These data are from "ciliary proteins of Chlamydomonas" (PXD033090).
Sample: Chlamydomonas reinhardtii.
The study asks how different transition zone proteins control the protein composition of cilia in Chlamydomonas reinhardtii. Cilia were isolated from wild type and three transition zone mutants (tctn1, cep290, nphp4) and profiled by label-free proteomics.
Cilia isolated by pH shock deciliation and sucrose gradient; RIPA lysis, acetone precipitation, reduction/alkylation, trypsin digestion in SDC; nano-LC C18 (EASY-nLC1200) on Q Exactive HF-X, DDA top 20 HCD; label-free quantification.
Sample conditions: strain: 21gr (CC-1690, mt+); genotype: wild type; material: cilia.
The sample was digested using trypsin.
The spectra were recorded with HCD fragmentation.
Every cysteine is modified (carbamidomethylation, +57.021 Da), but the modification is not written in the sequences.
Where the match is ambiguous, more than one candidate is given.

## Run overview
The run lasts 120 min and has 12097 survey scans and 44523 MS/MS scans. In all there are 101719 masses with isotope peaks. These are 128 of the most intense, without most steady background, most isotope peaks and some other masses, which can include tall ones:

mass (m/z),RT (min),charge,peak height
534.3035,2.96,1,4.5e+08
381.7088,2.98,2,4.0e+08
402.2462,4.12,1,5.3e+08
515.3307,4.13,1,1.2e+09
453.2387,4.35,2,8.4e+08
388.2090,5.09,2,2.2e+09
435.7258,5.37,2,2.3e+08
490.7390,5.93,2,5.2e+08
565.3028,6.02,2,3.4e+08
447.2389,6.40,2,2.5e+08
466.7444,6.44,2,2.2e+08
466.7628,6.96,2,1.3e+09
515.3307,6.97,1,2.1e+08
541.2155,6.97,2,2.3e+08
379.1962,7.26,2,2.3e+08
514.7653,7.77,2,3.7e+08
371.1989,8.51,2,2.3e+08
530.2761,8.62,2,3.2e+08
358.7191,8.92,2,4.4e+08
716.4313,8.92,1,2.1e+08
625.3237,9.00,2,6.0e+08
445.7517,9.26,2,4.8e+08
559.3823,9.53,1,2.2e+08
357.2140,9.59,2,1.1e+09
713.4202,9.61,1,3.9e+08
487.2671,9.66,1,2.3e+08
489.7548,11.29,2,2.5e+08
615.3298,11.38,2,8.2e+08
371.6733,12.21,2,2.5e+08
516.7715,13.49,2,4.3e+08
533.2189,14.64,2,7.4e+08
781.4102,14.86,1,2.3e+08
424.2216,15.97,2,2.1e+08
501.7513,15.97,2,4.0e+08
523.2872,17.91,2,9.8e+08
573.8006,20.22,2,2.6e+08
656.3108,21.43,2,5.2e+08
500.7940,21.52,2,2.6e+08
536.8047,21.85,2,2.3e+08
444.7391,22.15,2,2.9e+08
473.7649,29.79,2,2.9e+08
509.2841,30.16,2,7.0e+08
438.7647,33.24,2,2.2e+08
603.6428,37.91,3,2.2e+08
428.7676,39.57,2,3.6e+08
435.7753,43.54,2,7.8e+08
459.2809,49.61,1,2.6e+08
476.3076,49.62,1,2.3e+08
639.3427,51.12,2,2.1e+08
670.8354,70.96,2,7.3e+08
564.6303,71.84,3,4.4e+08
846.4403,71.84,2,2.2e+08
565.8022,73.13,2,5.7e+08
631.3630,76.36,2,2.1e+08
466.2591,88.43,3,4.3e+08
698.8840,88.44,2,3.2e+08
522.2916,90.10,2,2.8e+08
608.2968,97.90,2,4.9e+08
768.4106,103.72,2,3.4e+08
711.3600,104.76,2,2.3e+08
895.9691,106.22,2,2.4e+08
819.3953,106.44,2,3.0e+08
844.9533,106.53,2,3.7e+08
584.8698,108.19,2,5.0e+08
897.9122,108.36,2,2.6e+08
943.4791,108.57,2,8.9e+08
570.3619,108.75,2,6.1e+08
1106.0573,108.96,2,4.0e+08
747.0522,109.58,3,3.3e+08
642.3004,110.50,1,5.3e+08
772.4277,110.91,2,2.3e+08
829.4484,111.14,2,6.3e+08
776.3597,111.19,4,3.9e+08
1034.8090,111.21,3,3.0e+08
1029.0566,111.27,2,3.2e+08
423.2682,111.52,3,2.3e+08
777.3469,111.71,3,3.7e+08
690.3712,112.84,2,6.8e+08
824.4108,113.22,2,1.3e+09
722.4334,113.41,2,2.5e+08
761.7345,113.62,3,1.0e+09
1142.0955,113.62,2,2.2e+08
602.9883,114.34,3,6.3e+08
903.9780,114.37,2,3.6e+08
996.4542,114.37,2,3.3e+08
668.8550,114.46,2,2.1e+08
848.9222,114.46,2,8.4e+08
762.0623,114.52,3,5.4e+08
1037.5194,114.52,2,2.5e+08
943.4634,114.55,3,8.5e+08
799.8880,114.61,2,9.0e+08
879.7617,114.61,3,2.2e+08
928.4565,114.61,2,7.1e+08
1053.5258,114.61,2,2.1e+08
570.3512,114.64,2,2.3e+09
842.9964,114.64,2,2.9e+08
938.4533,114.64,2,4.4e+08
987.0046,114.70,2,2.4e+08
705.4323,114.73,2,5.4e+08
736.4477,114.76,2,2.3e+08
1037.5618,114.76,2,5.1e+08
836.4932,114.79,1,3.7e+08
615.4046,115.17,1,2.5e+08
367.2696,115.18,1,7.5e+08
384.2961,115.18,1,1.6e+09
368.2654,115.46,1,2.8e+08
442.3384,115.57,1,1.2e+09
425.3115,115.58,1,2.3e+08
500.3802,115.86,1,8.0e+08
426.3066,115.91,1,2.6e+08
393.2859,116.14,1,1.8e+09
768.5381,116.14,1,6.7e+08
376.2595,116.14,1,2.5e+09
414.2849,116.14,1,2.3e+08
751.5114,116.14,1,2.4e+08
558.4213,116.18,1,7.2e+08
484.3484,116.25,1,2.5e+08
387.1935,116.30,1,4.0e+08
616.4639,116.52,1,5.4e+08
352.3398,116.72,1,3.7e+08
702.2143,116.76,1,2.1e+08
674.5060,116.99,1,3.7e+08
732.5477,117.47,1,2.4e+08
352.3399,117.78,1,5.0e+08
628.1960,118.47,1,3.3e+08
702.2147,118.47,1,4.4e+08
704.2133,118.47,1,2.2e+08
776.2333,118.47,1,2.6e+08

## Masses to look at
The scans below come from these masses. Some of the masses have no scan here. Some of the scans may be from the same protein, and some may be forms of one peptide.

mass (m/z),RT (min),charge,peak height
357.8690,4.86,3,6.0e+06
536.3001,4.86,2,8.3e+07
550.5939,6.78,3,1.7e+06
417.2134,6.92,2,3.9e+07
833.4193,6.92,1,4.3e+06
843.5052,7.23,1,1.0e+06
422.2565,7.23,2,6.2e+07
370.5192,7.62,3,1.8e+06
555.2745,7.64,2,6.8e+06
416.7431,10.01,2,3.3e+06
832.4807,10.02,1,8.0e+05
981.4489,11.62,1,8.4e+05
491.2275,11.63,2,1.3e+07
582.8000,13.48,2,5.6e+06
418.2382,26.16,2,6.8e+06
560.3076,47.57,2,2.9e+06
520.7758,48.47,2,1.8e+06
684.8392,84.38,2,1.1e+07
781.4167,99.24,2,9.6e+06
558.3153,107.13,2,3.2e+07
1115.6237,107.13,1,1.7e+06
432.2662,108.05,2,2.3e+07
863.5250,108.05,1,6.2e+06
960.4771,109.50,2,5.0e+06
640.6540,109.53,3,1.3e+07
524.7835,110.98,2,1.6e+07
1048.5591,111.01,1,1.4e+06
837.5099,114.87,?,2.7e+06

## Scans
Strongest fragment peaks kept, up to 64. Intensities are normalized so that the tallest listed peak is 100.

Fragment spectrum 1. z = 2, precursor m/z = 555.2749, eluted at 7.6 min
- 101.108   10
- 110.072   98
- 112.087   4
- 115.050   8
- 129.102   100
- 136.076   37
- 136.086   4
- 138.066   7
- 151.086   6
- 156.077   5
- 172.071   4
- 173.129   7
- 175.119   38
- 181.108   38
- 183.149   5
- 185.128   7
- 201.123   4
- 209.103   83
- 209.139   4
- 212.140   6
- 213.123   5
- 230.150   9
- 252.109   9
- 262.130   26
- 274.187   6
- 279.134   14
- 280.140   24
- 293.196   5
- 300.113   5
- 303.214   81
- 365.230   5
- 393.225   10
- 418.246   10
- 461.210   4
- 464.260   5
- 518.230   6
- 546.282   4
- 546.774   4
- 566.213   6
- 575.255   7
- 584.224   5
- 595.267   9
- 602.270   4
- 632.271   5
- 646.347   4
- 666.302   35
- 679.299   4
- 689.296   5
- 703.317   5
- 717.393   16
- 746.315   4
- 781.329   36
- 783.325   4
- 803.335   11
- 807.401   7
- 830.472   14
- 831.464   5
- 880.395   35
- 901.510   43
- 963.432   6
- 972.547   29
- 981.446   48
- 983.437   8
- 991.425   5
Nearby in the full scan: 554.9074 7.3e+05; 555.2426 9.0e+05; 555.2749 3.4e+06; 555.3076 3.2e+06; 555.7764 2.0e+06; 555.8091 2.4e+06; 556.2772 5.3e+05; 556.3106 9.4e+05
Fragment annotation:
m/z 101.11: a1
m/z 112.09: imm. R-NH3
m/z 136.08: imm. Y
m/z 212.14: b2-H2O
m/z 213.12: b2-NH3
m/z 230.15: b2
m/z 279.13: y2
m/z 595.27: y4
m/z 666.30: y5
m/z 781.33: y6
m/z 880.40: y7
m/z 963.43: y8-H2O
m/z 981.45: y8
Potential peptides:
1. KTVDACRPY, probability 99%
Protein: Dynein alpha chain, flagellar outer arm (ODA11, Q39610)

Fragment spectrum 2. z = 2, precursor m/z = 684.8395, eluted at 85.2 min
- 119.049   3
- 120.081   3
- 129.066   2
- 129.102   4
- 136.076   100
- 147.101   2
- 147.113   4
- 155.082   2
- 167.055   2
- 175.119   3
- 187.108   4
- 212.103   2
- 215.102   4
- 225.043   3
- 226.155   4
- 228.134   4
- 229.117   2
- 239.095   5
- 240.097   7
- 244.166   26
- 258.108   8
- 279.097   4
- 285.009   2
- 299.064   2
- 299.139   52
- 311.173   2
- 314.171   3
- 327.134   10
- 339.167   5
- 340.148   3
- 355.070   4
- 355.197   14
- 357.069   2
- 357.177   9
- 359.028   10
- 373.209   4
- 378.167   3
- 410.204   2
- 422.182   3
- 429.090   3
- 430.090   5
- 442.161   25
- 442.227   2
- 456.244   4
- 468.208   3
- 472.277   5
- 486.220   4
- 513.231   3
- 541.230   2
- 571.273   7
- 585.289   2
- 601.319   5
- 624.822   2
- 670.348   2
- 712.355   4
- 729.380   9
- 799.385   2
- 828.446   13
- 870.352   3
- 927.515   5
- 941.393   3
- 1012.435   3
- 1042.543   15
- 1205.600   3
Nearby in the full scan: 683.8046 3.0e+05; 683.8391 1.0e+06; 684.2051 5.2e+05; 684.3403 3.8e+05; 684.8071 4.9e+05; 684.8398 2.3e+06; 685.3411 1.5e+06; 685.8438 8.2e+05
Fragment annotation:
m/z 129.10: y1-H2O
m/z 136.08: imm. Y
m/z 147.11: y1
m/z 187.11: internal DV-CO
m/z 215.10: internal DV
m/z 226.16: y2-H2O
m/z 228.13: internal VQ
m/z 229.12: internal EV
m/z 240.10: internal QE-H2O
m/z 244.17: y2
m/z 258.11: internal QE
m/z 279.10: internal YD
m/z 299.14: a2
m/z 314.17: internal DVV
m/z 327.13: b2
m/z 339.17: internal VQE-H2O
m/z 355.20: y3-H2O
m/z 357.18: internal VQE
m/z 373.21: y3
m/z 378.17: internal YDV
m/z 442.16: b3
m/z 442.23: internal DVVQ
m/z 456.24: internal VVQE
m/z 472.28: y4
m/z 486.22: internal QEVE
m/z 513.23: a4
m/z 541.23: b4
m/z 601.32: y5
m/z 712.36: y6-NH3
m/z 729.38: y6
m/z 828.45: y7
m/z 927.52: y8
m/z 1042.54: y9
m/z 1205.60: y10
Potential peptides:
1. YYDVVQEVEPK, probability 99%
Protein: Dynein alpha chain, flagellar outer arm (ODA11, Q39610)

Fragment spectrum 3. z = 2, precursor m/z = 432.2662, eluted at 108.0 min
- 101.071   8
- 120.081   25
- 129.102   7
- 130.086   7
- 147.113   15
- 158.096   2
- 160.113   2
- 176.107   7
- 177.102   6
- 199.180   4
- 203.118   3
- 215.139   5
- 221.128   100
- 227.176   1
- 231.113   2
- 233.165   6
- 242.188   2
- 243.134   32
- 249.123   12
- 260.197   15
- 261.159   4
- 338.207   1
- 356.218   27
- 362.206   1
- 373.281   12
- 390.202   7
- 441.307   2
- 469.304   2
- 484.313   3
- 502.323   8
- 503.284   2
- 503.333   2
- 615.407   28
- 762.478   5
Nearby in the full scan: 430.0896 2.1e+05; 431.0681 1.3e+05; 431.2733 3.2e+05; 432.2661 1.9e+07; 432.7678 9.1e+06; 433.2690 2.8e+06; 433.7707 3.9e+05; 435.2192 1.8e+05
Fragment annotation:
m/z 120.08: imm. F
m/z 129.10: y1-H2O
m/z 130.09: y1-NH3
m/z 147.11: y1
m/z 199.18: internal LI-CO
m/z 215.14: internal LE-CO
m/z 221.13: a2
m/z 227.18: internal LI
m/z 231.11: b2-H2O
m/z 233.17: internal FL-CO
m/z 242.19: y2-H2O
m/z 243.13: internal LE
m/z 249.12: b2
m/z 260.20: y2
m/z 261.16: internal FL
m/z 338.21: internal LEL-H2O
m/z 356.22: internal LEL
m/z 362.21: b3
m/z 373.28: y3
m/z 390.20: internal FLE
m/z 469.30: internal LELI
m/z 484.31: y4-H2O
m/z 502.32: y4
m/z 503.28: internal FLEL
m/z 615.41: y5
m/z 762.48: y6
Potential peptides:
1. TFLELIK, probability 98%
Protein: Dynein alpha chain, flagellar outer arm (ODA11, Q39610)

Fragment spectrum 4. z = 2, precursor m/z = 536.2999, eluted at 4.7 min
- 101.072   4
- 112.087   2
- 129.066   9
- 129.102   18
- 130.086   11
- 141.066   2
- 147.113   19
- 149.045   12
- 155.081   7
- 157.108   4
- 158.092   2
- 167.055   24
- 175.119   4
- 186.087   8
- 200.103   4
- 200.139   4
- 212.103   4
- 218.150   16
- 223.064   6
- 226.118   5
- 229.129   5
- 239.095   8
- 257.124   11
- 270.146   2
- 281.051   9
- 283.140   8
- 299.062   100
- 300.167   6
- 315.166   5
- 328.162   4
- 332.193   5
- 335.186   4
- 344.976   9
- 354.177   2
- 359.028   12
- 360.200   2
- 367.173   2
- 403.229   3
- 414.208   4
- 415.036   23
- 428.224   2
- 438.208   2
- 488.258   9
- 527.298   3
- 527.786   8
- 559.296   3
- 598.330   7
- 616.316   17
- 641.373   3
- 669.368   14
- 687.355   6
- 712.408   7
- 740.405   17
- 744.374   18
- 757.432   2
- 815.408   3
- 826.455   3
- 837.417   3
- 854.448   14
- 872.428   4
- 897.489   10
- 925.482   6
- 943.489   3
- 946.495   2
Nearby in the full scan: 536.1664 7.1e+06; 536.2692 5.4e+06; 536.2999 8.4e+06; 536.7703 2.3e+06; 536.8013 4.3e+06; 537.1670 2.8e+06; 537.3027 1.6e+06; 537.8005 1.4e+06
Fragment annotation:
m/z 101.07: imm. Q
m/z 112.09: imm. R-NH3
m/z 129.10: y1-H2O
m/z 130.09: y1-NH3
m/z 147.11: y1
m/z 200.14: y2-H2O
m/z 218.15: y2
m/z 257.12: internal AAN
m/z 315.17: y3-NH3
m/z 328.16: internal AAAN
m/z 332.19: y3
m/z 335.19: b6++
m/z 403.23: y4
m/z 414.21: b3
m/z 527.30: b4
m/z 527.79: p-NH3++
m/z 598.33: b5
m/z 641.37: a6
m/z 669.37: b6
m/z 712.41: a7
m/z 740.41: b7
m/z 826.46: a8
m/z 837.42: b8-NH3
m/z 854.45: b8
m/z 897.49: a9
m/z 925.48: b9
Potential peptides:
1. RQELAAANAK, probability 99%
Protein: Dynein alpha chain, flagellar outer arm (ODA11, Q39610)

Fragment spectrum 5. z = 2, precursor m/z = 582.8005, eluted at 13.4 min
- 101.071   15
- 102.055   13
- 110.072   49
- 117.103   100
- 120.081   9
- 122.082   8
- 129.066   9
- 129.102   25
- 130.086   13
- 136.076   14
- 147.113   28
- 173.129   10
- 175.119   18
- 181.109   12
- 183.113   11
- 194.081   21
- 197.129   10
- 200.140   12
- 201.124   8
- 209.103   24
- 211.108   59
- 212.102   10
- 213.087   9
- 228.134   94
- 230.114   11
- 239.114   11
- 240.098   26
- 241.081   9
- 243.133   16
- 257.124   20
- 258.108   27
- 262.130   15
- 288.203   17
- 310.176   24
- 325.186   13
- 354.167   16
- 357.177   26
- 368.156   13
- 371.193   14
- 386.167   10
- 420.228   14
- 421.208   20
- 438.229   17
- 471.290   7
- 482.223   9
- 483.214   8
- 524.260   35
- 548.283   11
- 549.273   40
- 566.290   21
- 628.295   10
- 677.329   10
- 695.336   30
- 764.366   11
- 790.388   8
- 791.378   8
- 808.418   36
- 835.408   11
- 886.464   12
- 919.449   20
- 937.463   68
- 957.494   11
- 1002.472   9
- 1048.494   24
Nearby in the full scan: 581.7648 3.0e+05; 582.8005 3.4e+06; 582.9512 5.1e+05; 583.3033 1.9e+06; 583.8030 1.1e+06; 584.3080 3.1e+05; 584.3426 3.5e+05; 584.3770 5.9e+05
Fragment annotation:
m/z 101.07: imm. Q
m/z 102.06: imm. E
m/z 129.10: y1-H2O
m/z 130.09: y1-NH3
m/z 136.08: imm. Y
m/z 147.11: y1
m/z 200.14: a2
m/z 211.11: b2-NH3
m/z 228.13: b2
m/z 230.11: internal QE-CO
m/z 240.10: internal QE-H2O
m/z 243.13: internal EL
m/z 257.12: internal QQ
m/z 258.11: internal QE
m/z 310.18: y2
m/z 357.18: b3
m/z 368.16: internal EQQ-H2O
m/z 371.19: internal QEL
m/z 386.17: internal EQQ
m/z 421.21: y3-NH3
m/z 524.26: y8-H2O++
m/z 548.28: y4-H2O
m/z 566.29: y4
m/z 677.33: y5-H2O
m/z 695.34: y5
m/z 808.42: y6
m/z 919.45: y7-H2O
m/z 937.46: y7
m/z 1048.49: y8-NH3
Potential peptides:
1. VQELEQQYK, probability 99%
Protein: Dynein alpha chain, flagellar outer arm (ODA11, Q39610)

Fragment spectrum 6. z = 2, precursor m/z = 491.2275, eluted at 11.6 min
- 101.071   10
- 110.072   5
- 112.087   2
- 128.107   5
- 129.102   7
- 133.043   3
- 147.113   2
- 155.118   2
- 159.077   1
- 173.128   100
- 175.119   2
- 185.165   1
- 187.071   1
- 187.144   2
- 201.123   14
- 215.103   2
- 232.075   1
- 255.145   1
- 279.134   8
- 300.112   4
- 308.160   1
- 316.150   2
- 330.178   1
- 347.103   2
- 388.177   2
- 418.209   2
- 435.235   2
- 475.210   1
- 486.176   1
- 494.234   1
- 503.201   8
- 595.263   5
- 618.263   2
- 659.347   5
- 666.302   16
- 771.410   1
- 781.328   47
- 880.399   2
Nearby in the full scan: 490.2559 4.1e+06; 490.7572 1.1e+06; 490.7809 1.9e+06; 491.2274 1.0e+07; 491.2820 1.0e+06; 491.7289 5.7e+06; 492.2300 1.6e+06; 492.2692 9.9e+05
Relative to scan 1, this peptide measures about 128.09 Da lighter. Recurring here: that scan's y2, y4, y5, y6 and y7.
Fragment annotation:
m/z 112.09: imm. R-NH3
m/z 133.04: imm. C(cam)
m/z 159.08: internal DA-CO
m/z 173.13: a2
m/z 187.07: internal DA
m/z 201.12: b2
m/z 215.10: internal VD
m/z 232.08: internal AC
m/z 279.13: y2
m/z 316.15: b3
m/z 347.10: internal DAC
m/z 388.18: internal ACR
m/z 418.21: y3-NH3
m/z 435.24: y3
m/z 503.20: internal DACR
m/z 595.26: y4
m/z 666.30: y5
m/z 781.33: y6
m/z 880.40: y7
Potential peptides:
1. TVDACRPY, probability 99%
Protein: Dynein alpha chain, flagellar outer arm (ODA11, Q39610)

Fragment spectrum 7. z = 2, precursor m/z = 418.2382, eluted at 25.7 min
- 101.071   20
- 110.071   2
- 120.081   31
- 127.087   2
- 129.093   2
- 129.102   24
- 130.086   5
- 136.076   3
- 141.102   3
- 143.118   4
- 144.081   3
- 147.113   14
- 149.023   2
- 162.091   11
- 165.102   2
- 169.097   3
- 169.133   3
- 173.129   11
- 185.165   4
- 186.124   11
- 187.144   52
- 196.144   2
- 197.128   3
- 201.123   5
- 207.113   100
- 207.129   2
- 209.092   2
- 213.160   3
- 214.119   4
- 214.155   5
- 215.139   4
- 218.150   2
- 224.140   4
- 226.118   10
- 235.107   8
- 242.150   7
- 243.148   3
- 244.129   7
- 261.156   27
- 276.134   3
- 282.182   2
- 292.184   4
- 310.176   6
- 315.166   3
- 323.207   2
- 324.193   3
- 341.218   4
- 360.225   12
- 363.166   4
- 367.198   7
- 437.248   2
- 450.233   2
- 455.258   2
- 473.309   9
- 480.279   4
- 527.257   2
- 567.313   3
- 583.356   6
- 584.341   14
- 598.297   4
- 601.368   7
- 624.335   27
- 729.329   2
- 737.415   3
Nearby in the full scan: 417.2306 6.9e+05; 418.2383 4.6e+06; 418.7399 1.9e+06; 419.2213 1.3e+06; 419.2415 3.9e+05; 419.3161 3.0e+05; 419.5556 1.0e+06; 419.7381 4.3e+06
Fragment annotation:
m/z 101.07: imm. Q
m/z 120.08: imm. F
m/z 129.10: y1-H2O
m/z 130.09: y1-NH3
m/z 147.11: y1
m/z 185.17: internal LV-CO
m/z 186.12: internal VN-CO
m/z 207.11: a2
m/z 213.16: internal LV
m/z 214.12: internal VN
m/z 214.16: internal QL-CO
m/z 235.11: b2
m/z 242.15: internal QL
m/z 244.13: y2-NH3
m/z 261.16: y2
m/z 276.13: internal FQ
m/z 341.22: internal QLV
m/z 360.23: y3
m/z 363.17: b3
m/z 455.26: internal QLVN
m/z 473.31: y4
m/z 584.34: y5-NH3
m/z 601.37: y5
Potential peptides:
1. SFQLVNK, probability 99%
Protein: Dynein alpha chain, flagellar outer arm (ODA11, Q39610)

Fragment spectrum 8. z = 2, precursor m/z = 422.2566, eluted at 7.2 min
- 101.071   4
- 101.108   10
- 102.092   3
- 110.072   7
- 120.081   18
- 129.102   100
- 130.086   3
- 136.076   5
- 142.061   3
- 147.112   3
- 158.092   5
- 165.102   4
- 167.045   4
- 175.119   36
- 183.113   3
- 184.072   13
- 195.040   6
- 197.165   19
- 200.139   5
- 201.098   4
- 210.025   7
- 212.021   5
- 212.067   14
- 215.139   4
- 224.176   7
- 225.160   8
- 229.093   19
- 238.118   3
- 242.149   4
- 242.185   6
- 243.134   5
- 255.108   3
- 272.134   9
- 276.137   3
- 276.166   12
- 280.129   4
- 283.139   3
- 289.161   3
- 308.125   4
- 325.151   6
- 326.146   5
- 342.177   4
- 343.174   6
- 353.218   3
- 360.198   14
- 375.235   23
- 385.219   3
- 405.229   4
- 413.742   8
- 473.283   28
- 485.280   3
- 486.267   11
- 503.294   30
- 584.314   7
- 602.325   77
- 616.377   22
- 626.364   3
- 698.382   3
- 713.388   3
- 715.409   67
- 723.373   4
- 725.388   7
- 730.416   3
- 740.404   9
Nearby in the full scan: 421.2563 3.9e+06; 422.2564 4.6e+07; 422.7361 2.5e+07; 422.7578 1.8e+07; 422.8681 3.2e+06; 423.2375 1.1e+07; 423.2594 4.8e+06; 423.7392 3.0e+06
Fragment annotation:
m/z 101.11: a1
m/z 158.09: y1-NH3
m/z 175.12: y1
m/z 215.14: internal LE-CO
m/z 224.18: b2-H2O
m/z 225.16: b2-NH3
m/z 242.19: b2
m/z 243.13: internal LE
m/z 272.13: y2-NH3
m/z 289.16: y2
m/z 343.17: y3-NH3
m/z 353.22: b3-H2O
m/z 360.20: y3
m/z 413.74: p-NH3++
m/z 473.28: y4
m/z 584.31: y5-H2O
m/z 602.33: y5
m/z 698.38: y6-NH3
m/z 715.41: y6
Potential peptides:
1. KLELANR, probability 99%
Protein: Dynein alpha chain, flagellar outer arm (ODA11, Q39610)
Apparently also in the isolation window: NNLQVTR [z=2] - b2 229.09, y2 276.17, b3 342.18, y3 375.24, y4 503.29, y5 616.38, y6 730.42

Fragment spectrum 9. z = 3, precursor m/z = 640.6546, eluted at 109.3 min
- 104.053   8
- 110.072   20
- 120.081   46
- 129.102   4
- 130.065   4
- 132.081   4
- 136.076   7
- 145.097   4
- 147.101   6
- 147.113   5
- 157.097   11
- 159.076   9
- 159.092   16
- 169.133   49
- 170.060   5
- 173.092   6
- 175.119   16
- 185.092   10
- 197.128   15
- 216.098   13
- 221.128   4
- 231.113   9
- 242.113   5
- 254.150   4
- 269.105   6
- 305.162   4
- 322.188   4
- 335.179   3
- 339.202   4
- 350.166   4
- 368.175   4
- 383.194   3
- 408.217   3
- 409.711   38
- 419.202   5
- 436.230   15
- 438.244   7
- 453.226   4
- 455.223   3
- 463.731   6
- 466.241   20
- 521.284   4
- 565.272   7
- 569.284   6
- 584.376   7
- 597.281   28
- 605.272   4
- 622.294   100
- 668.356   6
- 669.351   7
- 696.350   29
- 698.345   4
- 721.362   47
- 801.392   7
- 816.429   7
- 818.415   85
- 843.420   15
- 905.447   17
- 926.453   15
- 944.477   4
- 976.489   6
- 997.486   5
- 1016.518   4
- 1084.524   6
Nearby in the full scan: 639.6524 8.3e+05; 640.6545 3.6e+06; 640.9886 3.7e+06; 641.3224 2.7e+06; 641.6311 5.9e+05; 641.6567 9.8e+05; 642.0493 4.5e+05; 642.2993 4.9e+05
Fragment annotation:
m/z 104.05: imm. M
m/z 110.07: imm. H
m/z 120.08: imm. F
m/z 129.10: internal VG-CO
m/z 145.10: internal TA-CO
m/z 157.10: internal VG
m/z 159.08: internal AS
m/z 169.13: internal PV-CO
m/z 173.09: internal TA
m/z 175.12: y1
m/z 185.09: internal SP
m/z 197.13: internal PV
m/z 216.10: b2
m/z 254.15: internal PVG
m/z 269.11: internal HM
m/z 305.16: y2-NH3
m/z 322.19: y2
m/z 368.18: internal HMV
m/z 383.19: internal PVGE
m/z 409.71: y7++
m/z 419.20: y3-NH3
m/z 436.23: y3
m/z 438.24: a4
m/z 453.23: y8++
m/z 463.73: b8-H2O++
m/z 466.24: b4
m/z 565.27: y4
m/z 569.28: a5
m/z 597.28: b5
m/z 605.27: y5-NH3
m/z 622.29: y5
m/z 668.36: a6
m/z 696.35: b6
m/z 721.36: y6
m/z 801.39: y7-NH3
m/z 818.42: y7
m/z 843.42: b7
m/z 905.45: y8
m/z 926.45: b8-H2O
m/z 976.49: y9
m/z 997.49: b9-H2O
m/z 1084.52: b10-H2O
Potential peptides:
1. TNLHMVFTASPVGENFR, probability 99%
Protein: Dynein alpha chain, flagellar outer arm (ODA11, Q39610)

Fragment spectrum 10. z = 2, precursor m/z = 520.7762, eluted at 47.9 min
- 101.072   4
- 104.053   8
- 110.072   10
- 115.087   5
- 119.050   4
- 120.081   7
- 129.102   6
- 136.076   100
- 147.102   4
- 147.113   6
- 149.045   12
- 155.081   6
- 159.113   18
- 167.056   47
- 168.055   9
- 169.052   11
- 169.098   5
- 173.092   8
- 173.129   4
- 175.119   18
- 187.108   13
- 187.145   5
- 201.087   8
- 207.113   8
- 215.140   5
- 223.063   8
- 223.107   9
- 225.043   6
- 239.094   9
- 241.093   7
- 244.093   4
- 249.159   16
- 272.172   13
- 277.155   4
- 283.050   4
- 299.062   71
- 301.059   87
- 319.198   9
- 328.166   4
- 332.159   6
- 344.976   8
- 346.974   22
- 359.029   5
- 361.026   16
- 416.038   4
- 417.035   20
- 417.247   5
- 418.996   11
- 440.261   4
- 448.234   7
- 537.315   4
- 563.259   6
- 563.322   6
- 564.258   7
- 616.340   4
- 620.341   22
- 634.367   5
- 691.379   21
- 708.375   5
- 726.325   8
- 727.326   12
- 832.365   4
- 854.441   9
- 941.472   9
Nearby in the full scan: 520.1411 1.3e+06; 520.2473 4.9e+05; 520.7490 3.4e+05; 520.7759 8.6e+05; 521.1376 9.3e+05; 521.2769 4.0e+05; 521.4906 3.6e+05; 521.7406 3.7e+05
Fragment annotation:
m/z 120.08: imm. F
m/z 129.10: y1-H2O
m/z 136.08: imm. Y
m/z 147.11: y1
m/z 159.11: a2
m/z 169.10: b2-H2O
m/z 187.11: b2
m/z 319.20: y3
m/z 332.16: b3-H2O
m/z 563.32: y5
m/z 620.34: y6
m/z 691.38: y7
m/z 854.44: y8
m/z 941.47: y9
Potential peptides:
1. VSYAGPFTAK, probability 99%
Protein: Dynein alpha chain, flagellar outer arm (ODA11, Q39610)

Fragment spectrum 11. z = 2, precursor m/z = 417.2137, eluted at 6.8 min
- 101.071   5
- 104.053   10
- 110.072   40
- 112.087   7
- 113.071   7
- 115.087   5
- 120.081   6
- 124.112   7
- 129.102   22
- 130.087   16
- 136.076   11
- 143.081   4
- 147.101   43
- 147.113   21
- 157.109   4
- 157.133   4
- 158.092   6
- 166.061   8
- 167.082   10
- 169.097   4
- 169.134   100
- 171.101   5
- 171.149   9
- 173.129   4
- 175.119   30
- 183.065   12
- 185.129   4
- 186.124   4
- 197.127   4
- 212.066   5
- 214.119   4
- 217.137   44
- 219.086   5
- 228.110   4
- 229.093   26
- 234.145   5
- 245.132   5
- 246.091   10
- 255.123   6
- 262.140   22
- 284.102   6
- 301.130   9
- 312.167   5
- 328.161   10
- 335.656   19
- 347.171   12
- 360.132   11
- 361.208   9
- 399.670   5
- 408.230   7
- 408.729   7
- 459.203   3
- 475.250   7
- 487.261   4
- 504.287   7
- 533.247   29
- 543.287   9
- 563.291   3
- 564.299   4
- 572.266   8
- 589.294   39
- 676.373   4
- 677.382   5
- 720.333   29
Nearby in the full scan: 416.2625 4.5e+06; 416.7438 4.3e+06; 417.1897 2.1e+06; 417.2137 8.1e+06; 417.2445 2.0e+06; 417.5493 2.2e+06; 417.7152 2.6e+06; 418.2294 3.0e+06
Fragment annotation:
m/z 104.05: imm. M
m/z 129.10: y1-H2O
m/z 130.09: y1-NH3
m/z 147.11: y1
m/z 217.14: a2
m/z 245.13: b2
m/z 262.14: y2
m/z 328.16: internal NNV
m/z 360.13: internal MNN
m/z 361.21: y3
m/z 459.20: internal MNNV
m/z 475.25: y4
m/z 572.27: y5-NH3
m/z 589.29: y5
m/z 720.33: y6
Potential peptides:
1. LMNNVDK, probability 99%
Protein: Dynein alpha chain, flagellar outer arm (ODA11, Q39610)

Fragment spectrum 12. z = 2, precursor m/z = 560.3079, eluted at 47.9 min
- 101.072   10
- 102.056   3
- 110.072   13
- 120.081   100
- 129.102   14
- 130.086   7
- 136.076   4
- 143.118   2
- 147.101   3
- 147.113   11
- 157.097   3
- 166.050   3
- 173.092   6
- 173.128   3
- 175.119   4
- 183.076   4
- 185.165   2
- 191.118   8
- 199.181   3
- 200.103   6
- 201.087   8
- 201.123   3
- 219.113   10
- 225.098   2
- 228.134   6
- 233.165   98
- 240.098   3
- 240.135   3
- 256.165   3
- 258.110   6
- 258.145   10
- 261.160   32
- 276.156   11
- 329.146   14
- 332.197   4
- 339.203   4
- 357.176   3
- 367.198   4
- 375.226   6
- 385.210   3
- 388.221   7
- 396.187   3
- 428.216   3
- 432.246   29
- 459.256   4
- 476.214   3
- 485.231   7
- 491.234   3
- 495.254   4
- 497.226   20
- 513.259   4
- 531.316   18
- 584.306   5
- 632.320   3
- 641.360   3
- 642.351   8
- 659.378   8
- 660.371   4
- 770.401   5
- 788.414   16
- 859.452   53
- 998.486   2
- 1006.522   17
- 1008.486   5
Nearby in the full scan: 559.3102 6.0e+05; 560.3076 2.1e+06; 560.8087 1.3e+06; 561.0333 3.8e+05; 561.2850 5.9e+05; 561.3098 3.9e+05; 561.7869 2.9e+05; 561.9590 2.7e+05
Fragment annotation:
m/z 101.07: imm. Q
m/z 102.06: imm. E
m/z 120.08: imm. F
m/z 129.10: y1-H2O
m/z 130.09: y1-NH3
m/z 147.11: y1
m/z 157.10: internal VG
m/z 173.09: internal AE-CO
m/z 183.08: internal AE-H2O
m/z 191.12: internal FA-CO
m/z 201.09: internal AE
m/z 219.11: internal FA
m/z 228.13: internal QV
m/z 233.17: a2
m/z 240.10: internal EQ-H2O
m/z 256.17: internal VGV
m/z 258.11: internal EQ
m/z 258.15: y2-H2O
m/z 261.16: b2
m/z 276.16: y2
m/z 329.15: internal AEQ
m/z 332.20: b3
m/z 357.18: internal EQV
m/z 375.23: y3
m/z 385.21: internal VGVE
m/z 428.22: internal AEQV
m/z 432.25: y4
m/z 476.21: internal FAEQ
m/z 495.25: y9-NH3++
m/z 531.32: y5
m/z 641.36: y6-H2O
m/z 642.35: y6-NH3
m/z 659.38: y6
m/z 770.40: y7-H2O
m/z 788.41: y7
m/z 859.45: y8
m/z 1006.52: y9
Potential peptides:
1. IFAEQVGVEK, probability 99%
Protein: Dynein alpha chain, flagellar outer arm (ODA11, Q39610)

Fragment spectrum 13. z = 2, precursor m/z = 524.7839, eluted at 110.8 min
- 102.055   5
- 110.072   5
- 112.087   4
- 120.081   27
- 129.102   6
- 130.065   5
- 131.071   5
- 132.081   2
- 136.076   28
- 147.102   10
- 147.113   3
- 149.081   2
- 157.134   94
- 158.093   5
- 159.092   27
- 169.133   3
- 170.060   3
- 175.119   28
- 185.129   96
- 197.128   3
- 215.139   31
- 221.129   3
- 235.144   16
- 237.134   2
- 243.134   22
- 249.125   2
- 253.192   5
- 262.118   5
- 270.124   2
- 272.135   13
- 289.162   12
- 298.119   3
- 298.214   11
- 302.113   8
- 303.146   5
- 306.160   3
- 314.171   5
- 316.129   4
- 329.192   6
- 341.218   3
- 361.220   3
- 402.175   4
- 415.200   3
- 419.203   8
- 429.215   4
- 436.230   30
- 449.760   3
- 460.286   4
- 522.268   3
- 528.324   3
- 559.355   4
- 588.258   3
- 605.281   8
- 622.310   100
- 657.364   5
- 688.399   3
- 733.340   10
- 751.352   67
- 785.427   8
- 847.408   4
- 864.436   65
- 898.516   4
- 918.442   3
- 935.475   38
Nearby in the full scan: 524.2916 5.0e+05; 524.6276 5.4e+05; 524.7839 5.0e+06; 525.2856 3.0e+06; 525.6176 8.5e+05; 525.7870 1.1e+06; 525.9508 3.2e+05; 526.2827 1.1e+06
Fragment annotation:
m/z 102.06: imm. E
m/z 112.09: imm. R-NH3
m/z 120.08: imm. F
m/z 157.13: a2
m/z 158.09: y1-NH3
m/z 159.09: imm. W
m/z 175.12: y1
m/z 185.13: b2
m/z 215.14: internal LE-CO
m/z 243.13: internal LE
m/z 262.12: internal FN
m/z 272.14: y2-NH3
m/z 289.16: y2
m/z 298.12: internal EW-H2O
m/z 298.21: b3
m/z 303.15: y4-NH3++
m/z 314.17: internal ALE
m/z 316.13: internal EW
m/z 419.20: y3-NH3
m/z 429.22: internal LEW
m/z 436.23: y3
m/z 605.28: y4-NH3
m/z 622.31: y4
m/z 733.34: y5-H2O
m/z 751.35: y5
m/z 847.41: y6-NH3
m/z 864.44: y6
m/z 918.44: y7-NH3
m/z 935.48: y7
Potential peptides:
1. LALEWFNR, probability 99%
Protein: Dynein alpha chain, flagellar outer arm (ODA11, Q39610)

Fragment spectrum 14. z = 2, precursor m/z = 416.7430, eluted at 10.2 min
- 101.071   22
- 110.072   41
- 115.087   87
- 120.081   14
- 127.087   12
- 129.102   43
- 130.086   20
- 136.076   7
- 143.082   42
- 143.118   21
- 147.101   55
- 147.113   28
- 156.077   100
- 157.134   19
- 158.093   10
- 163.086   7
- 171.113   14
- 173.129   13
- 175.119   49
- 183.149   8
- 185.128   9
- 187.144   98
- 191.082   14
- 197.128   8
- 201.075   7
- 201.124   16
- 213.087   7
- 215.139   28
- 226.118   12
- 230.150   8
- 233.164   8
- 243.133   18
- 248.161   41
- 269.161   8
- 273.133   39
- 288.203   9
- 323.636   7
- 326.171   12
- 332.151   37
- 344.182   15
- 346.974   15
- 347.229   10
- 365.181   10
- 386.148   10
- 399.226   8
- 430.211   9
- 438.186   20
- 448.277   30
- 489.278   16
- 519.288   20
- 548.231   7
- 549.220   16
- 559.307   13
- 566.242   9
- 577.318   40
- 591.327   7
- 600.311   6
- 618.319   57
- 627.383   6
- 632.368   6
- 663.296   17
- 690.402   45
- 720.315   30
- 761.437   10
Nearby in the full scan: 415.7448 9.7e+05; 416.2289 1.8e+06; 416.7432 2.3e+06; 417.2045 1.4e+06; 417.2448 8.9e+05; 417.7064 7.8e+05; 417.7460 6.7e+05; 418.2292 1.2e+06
Fragment annotation:
m/z 115.09: a2
m/z 129.10: y1-H2O
m/z 130.09: y1-NH3
m/z 143.08: b2
m/z 147.11: y1
m/z 230.15: y2-H2O
m/z 248.16: y2
m/z 326.17: internal LET-H2O
m/z 344.18: internal LET
m/z 347.23: y3
m/z 448.28: y4
m/z 559.31: y5-H2O
m/z 577.32: y5
m/z 690.40: y6
m/z 761.44: y7
Potential peptides:
1. AALETVTK, probability 99%
Protein: Dynein alpha chain, flagellar outer arm (ODA11, Q39610)

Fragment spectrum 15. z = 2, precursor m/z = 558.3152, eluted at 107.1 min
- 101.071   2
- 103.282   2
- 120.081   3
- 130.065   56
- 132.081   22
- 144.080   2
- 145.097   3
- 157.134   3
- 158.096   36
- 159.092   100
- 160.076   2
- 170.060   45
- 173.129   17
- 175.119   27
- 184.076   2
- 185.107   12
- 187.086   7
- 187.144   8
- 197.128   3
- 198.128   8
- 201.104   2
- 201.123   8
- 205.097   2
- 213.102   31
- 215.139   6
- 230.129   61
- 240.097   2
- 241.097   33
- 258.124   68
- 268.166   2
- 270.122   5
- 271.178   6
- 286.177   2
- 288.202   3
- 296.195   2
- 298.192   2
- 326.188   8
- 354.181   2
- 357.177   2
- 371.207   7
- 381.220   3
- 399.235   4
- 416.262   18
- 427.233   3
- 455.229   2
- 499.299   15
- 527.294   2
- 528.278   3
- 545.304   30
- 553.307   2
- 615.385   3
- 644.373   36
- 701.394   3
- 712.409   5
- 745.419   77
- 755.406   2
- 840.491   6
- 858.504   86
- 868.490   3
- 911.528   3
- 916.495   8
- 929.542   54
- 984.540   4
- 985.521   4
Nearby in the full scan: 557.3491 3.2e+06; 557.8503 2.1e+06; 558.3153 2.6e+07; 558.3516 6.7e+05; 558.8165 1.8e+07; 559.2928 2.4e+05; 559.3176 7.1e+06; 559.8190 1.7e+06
Fragment annotation:
m/z 101.07: imm. Q
m/z 159.09: imm. W
m/z 173.13: internal TV-CO
m/z 175.12: y1
m/z 187.14: internal LT-CO
m/z 197.13: internal LT-H2O
m/z 201.12: internal TV
m/z 215.14: internal LT
m/z 230.13: a2
m/z 258.12: b2
m/z 268.17: internal ALT-H2O
m/z 271.18: y2-NH3
m/z 286.18: internal ALT
m/z 288.20: y2
m/z 357.18: internal VEQ
m/z 371.21: b3
m/z 399.24: y3-NH3
m/z 416.26: y3
m/z 527.29: y4-H2O
m/z 528.28: y4-NH3
m/z 545.30: y4
m/z 553.31: b5-H2O
m/z 644.37: y5
m/z 745.42: y6
m/z 840.49: y7-H2O
m/z 858.50: y7
m/z 911.53: y8-H2O
m/z 929.54: y8
Potential peptides:
1. WALTVEQLR, probability 99%
Protein: Dynein alpha chain, flagellar outer arm (ODA11, Q39610)

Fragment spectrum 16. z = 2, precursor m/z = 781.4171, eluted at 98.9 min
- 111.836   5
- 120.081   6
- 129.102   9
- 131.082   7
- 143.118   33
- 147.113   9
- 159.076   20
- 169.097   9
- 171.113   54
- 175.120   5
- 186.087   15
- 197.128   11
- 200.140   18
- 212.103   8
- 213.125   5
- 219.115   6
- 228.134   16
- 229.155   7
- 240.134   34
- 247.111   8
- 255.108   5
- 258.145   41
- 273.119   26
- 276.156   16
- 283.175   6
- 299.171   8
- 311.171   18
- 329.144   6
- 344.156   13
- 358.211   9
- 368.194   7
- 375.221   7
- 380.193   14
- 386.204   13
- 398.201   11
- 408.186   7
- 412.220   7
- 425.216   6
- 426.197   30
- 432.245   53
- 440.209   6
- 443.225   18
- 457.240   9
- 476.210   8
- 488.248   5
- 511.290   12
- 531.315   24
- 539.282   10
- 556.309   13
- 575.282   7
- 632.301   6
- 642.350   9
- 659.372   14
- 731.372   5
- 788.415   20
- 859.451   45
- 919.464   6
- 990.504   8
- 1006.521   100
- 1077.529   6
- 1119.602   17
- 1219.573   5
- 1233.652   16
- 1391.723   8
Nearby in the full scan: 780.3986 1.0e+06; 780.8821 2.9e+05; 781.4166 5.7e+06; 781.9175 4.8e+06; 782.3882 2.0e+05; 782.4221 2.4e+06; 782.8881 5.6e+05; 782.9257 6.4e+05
Against scan 12, the neutral mass is about 442.22 Da heavier. The peaks in common include that scan's y2, y3, y4, y5, y6, y7, y8 and y9.
Fragment annotation:
m/z 120.08: imm. F
m/z 129.10: y1-H2O
m/z 131.08: internal AS-CO
m/z 143.12: a2
m/z 147.11: y1
m/z 159.08: internal AS
m/z 171.11: b2
m/z 186.09: internal AN
m/z 200.14: internal NI-CO
m/z 219.12: internal FA
m/z 228.13: internal NI
m/z 240.13: b3-H2O
m/z 255.11: internal SAN-H2O
m/z 258.15: b3
m/z 273.12: internal SAN
m/z 276.16: y2
m/z 299.17: internal ANI
m/z 311.17: b4-H2O
m/z 329.14: internal AEQ
m/z 344.16: internal ASAN
m/z 375.22: y3
m/z 386.20: internal SANI
m/z 425.22: b5-H2O
m/z 426.20: b5-NH3
m/z 432.25: y4
m/z 443.23: b5
m/z 531.32: y5
m/z 539.28: b6-NH3
m/z 556.31: b6
m/z 642.35: y6-NH3
m/z 659.37: y6
m/z 788.42: y7
m/z 859.45: y8
m/z 1006.52: y9
m/z 1119.60: y10
m/z 1233.65: y11
m/z 1391.72: y13
Potential peptides:
1. VASANIFAEQVGVEK, probability 99%
Protein: Dynein alpha chain, flagellar outer arm (ODA11, Q39610)

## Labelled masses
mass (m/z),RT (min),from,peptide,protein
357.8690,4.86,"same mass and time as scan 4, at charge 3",RQELAAANAK,ODA11
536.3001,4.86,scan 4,RQELAAANAK,ODA11
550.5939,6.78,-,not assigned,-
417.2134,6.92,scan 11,LMNNVDK,ODA11
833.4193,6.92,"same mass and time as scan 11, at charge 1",LMNNVDK,ODA11
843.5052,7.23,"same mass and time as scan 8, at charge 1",KLELANR,ODA11
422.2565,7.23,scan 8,KLELANR,ODA11
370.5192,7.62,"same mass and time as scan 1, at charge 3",KTVDACRPY,ODA11
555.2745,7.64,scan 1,KTVDACRPY,ODA11
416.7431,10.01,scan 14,AALETVTK,ODA11
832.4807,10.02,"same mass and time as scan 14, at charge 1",AALETVTK,ODA11
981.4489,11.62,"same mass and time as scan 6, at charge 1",TVDACRPY,ODA11
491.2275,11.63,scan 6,TVDACRPY,ODA11
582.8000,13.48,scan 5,VQELEQQYK,ODA11
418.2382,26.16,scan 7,SFQLVNK,ODA11
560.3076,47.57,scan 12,IFAEQVGVEK,ODA11
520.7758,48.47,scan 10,VSYAGPFTAK,ODA11
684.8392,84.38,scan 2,YYDVVQEVEPK,ODA11
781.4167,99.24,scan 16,VASANIFAEQVGVEK,ODA11
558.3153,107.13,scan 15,WALTVEQLR,ODA11
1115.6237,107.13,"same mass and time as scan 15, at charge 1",WALTVEQLR,ODA11
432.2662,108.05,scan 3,TFLELIK,ODA11
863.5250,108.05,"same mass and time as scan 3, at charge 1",TFLELIK,ODA11
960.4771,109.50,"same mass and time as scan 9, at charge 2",TNLHMVFTASPVGENFR,ODA11
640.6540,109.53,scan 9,TNLHMVFTASPVGENFR,ODA11
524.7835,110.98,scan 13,LALEWFNR,ODA11
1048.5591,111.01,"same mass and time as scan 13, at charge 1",LALEWFNR,ODA11
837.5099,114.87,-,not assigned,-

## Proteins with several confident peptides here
- Scans 1, 2, 3, 4, 5, 6, 7, 8, 9, 10, 11, 12, 13, 14, 15 and 16: 16 peptides of Dynein alpha chain, flagellar outer arm (ODA11, Q39610). These scans cover residues 2839-2855, 2910-2916, 2935-2941, 2993-3007, 3054-3061, 3103-3109, 3129-3145, 3168-3188, 3210-3218, 3237-3243, 3255-3263 and 3280-3289 of its 4499 residues.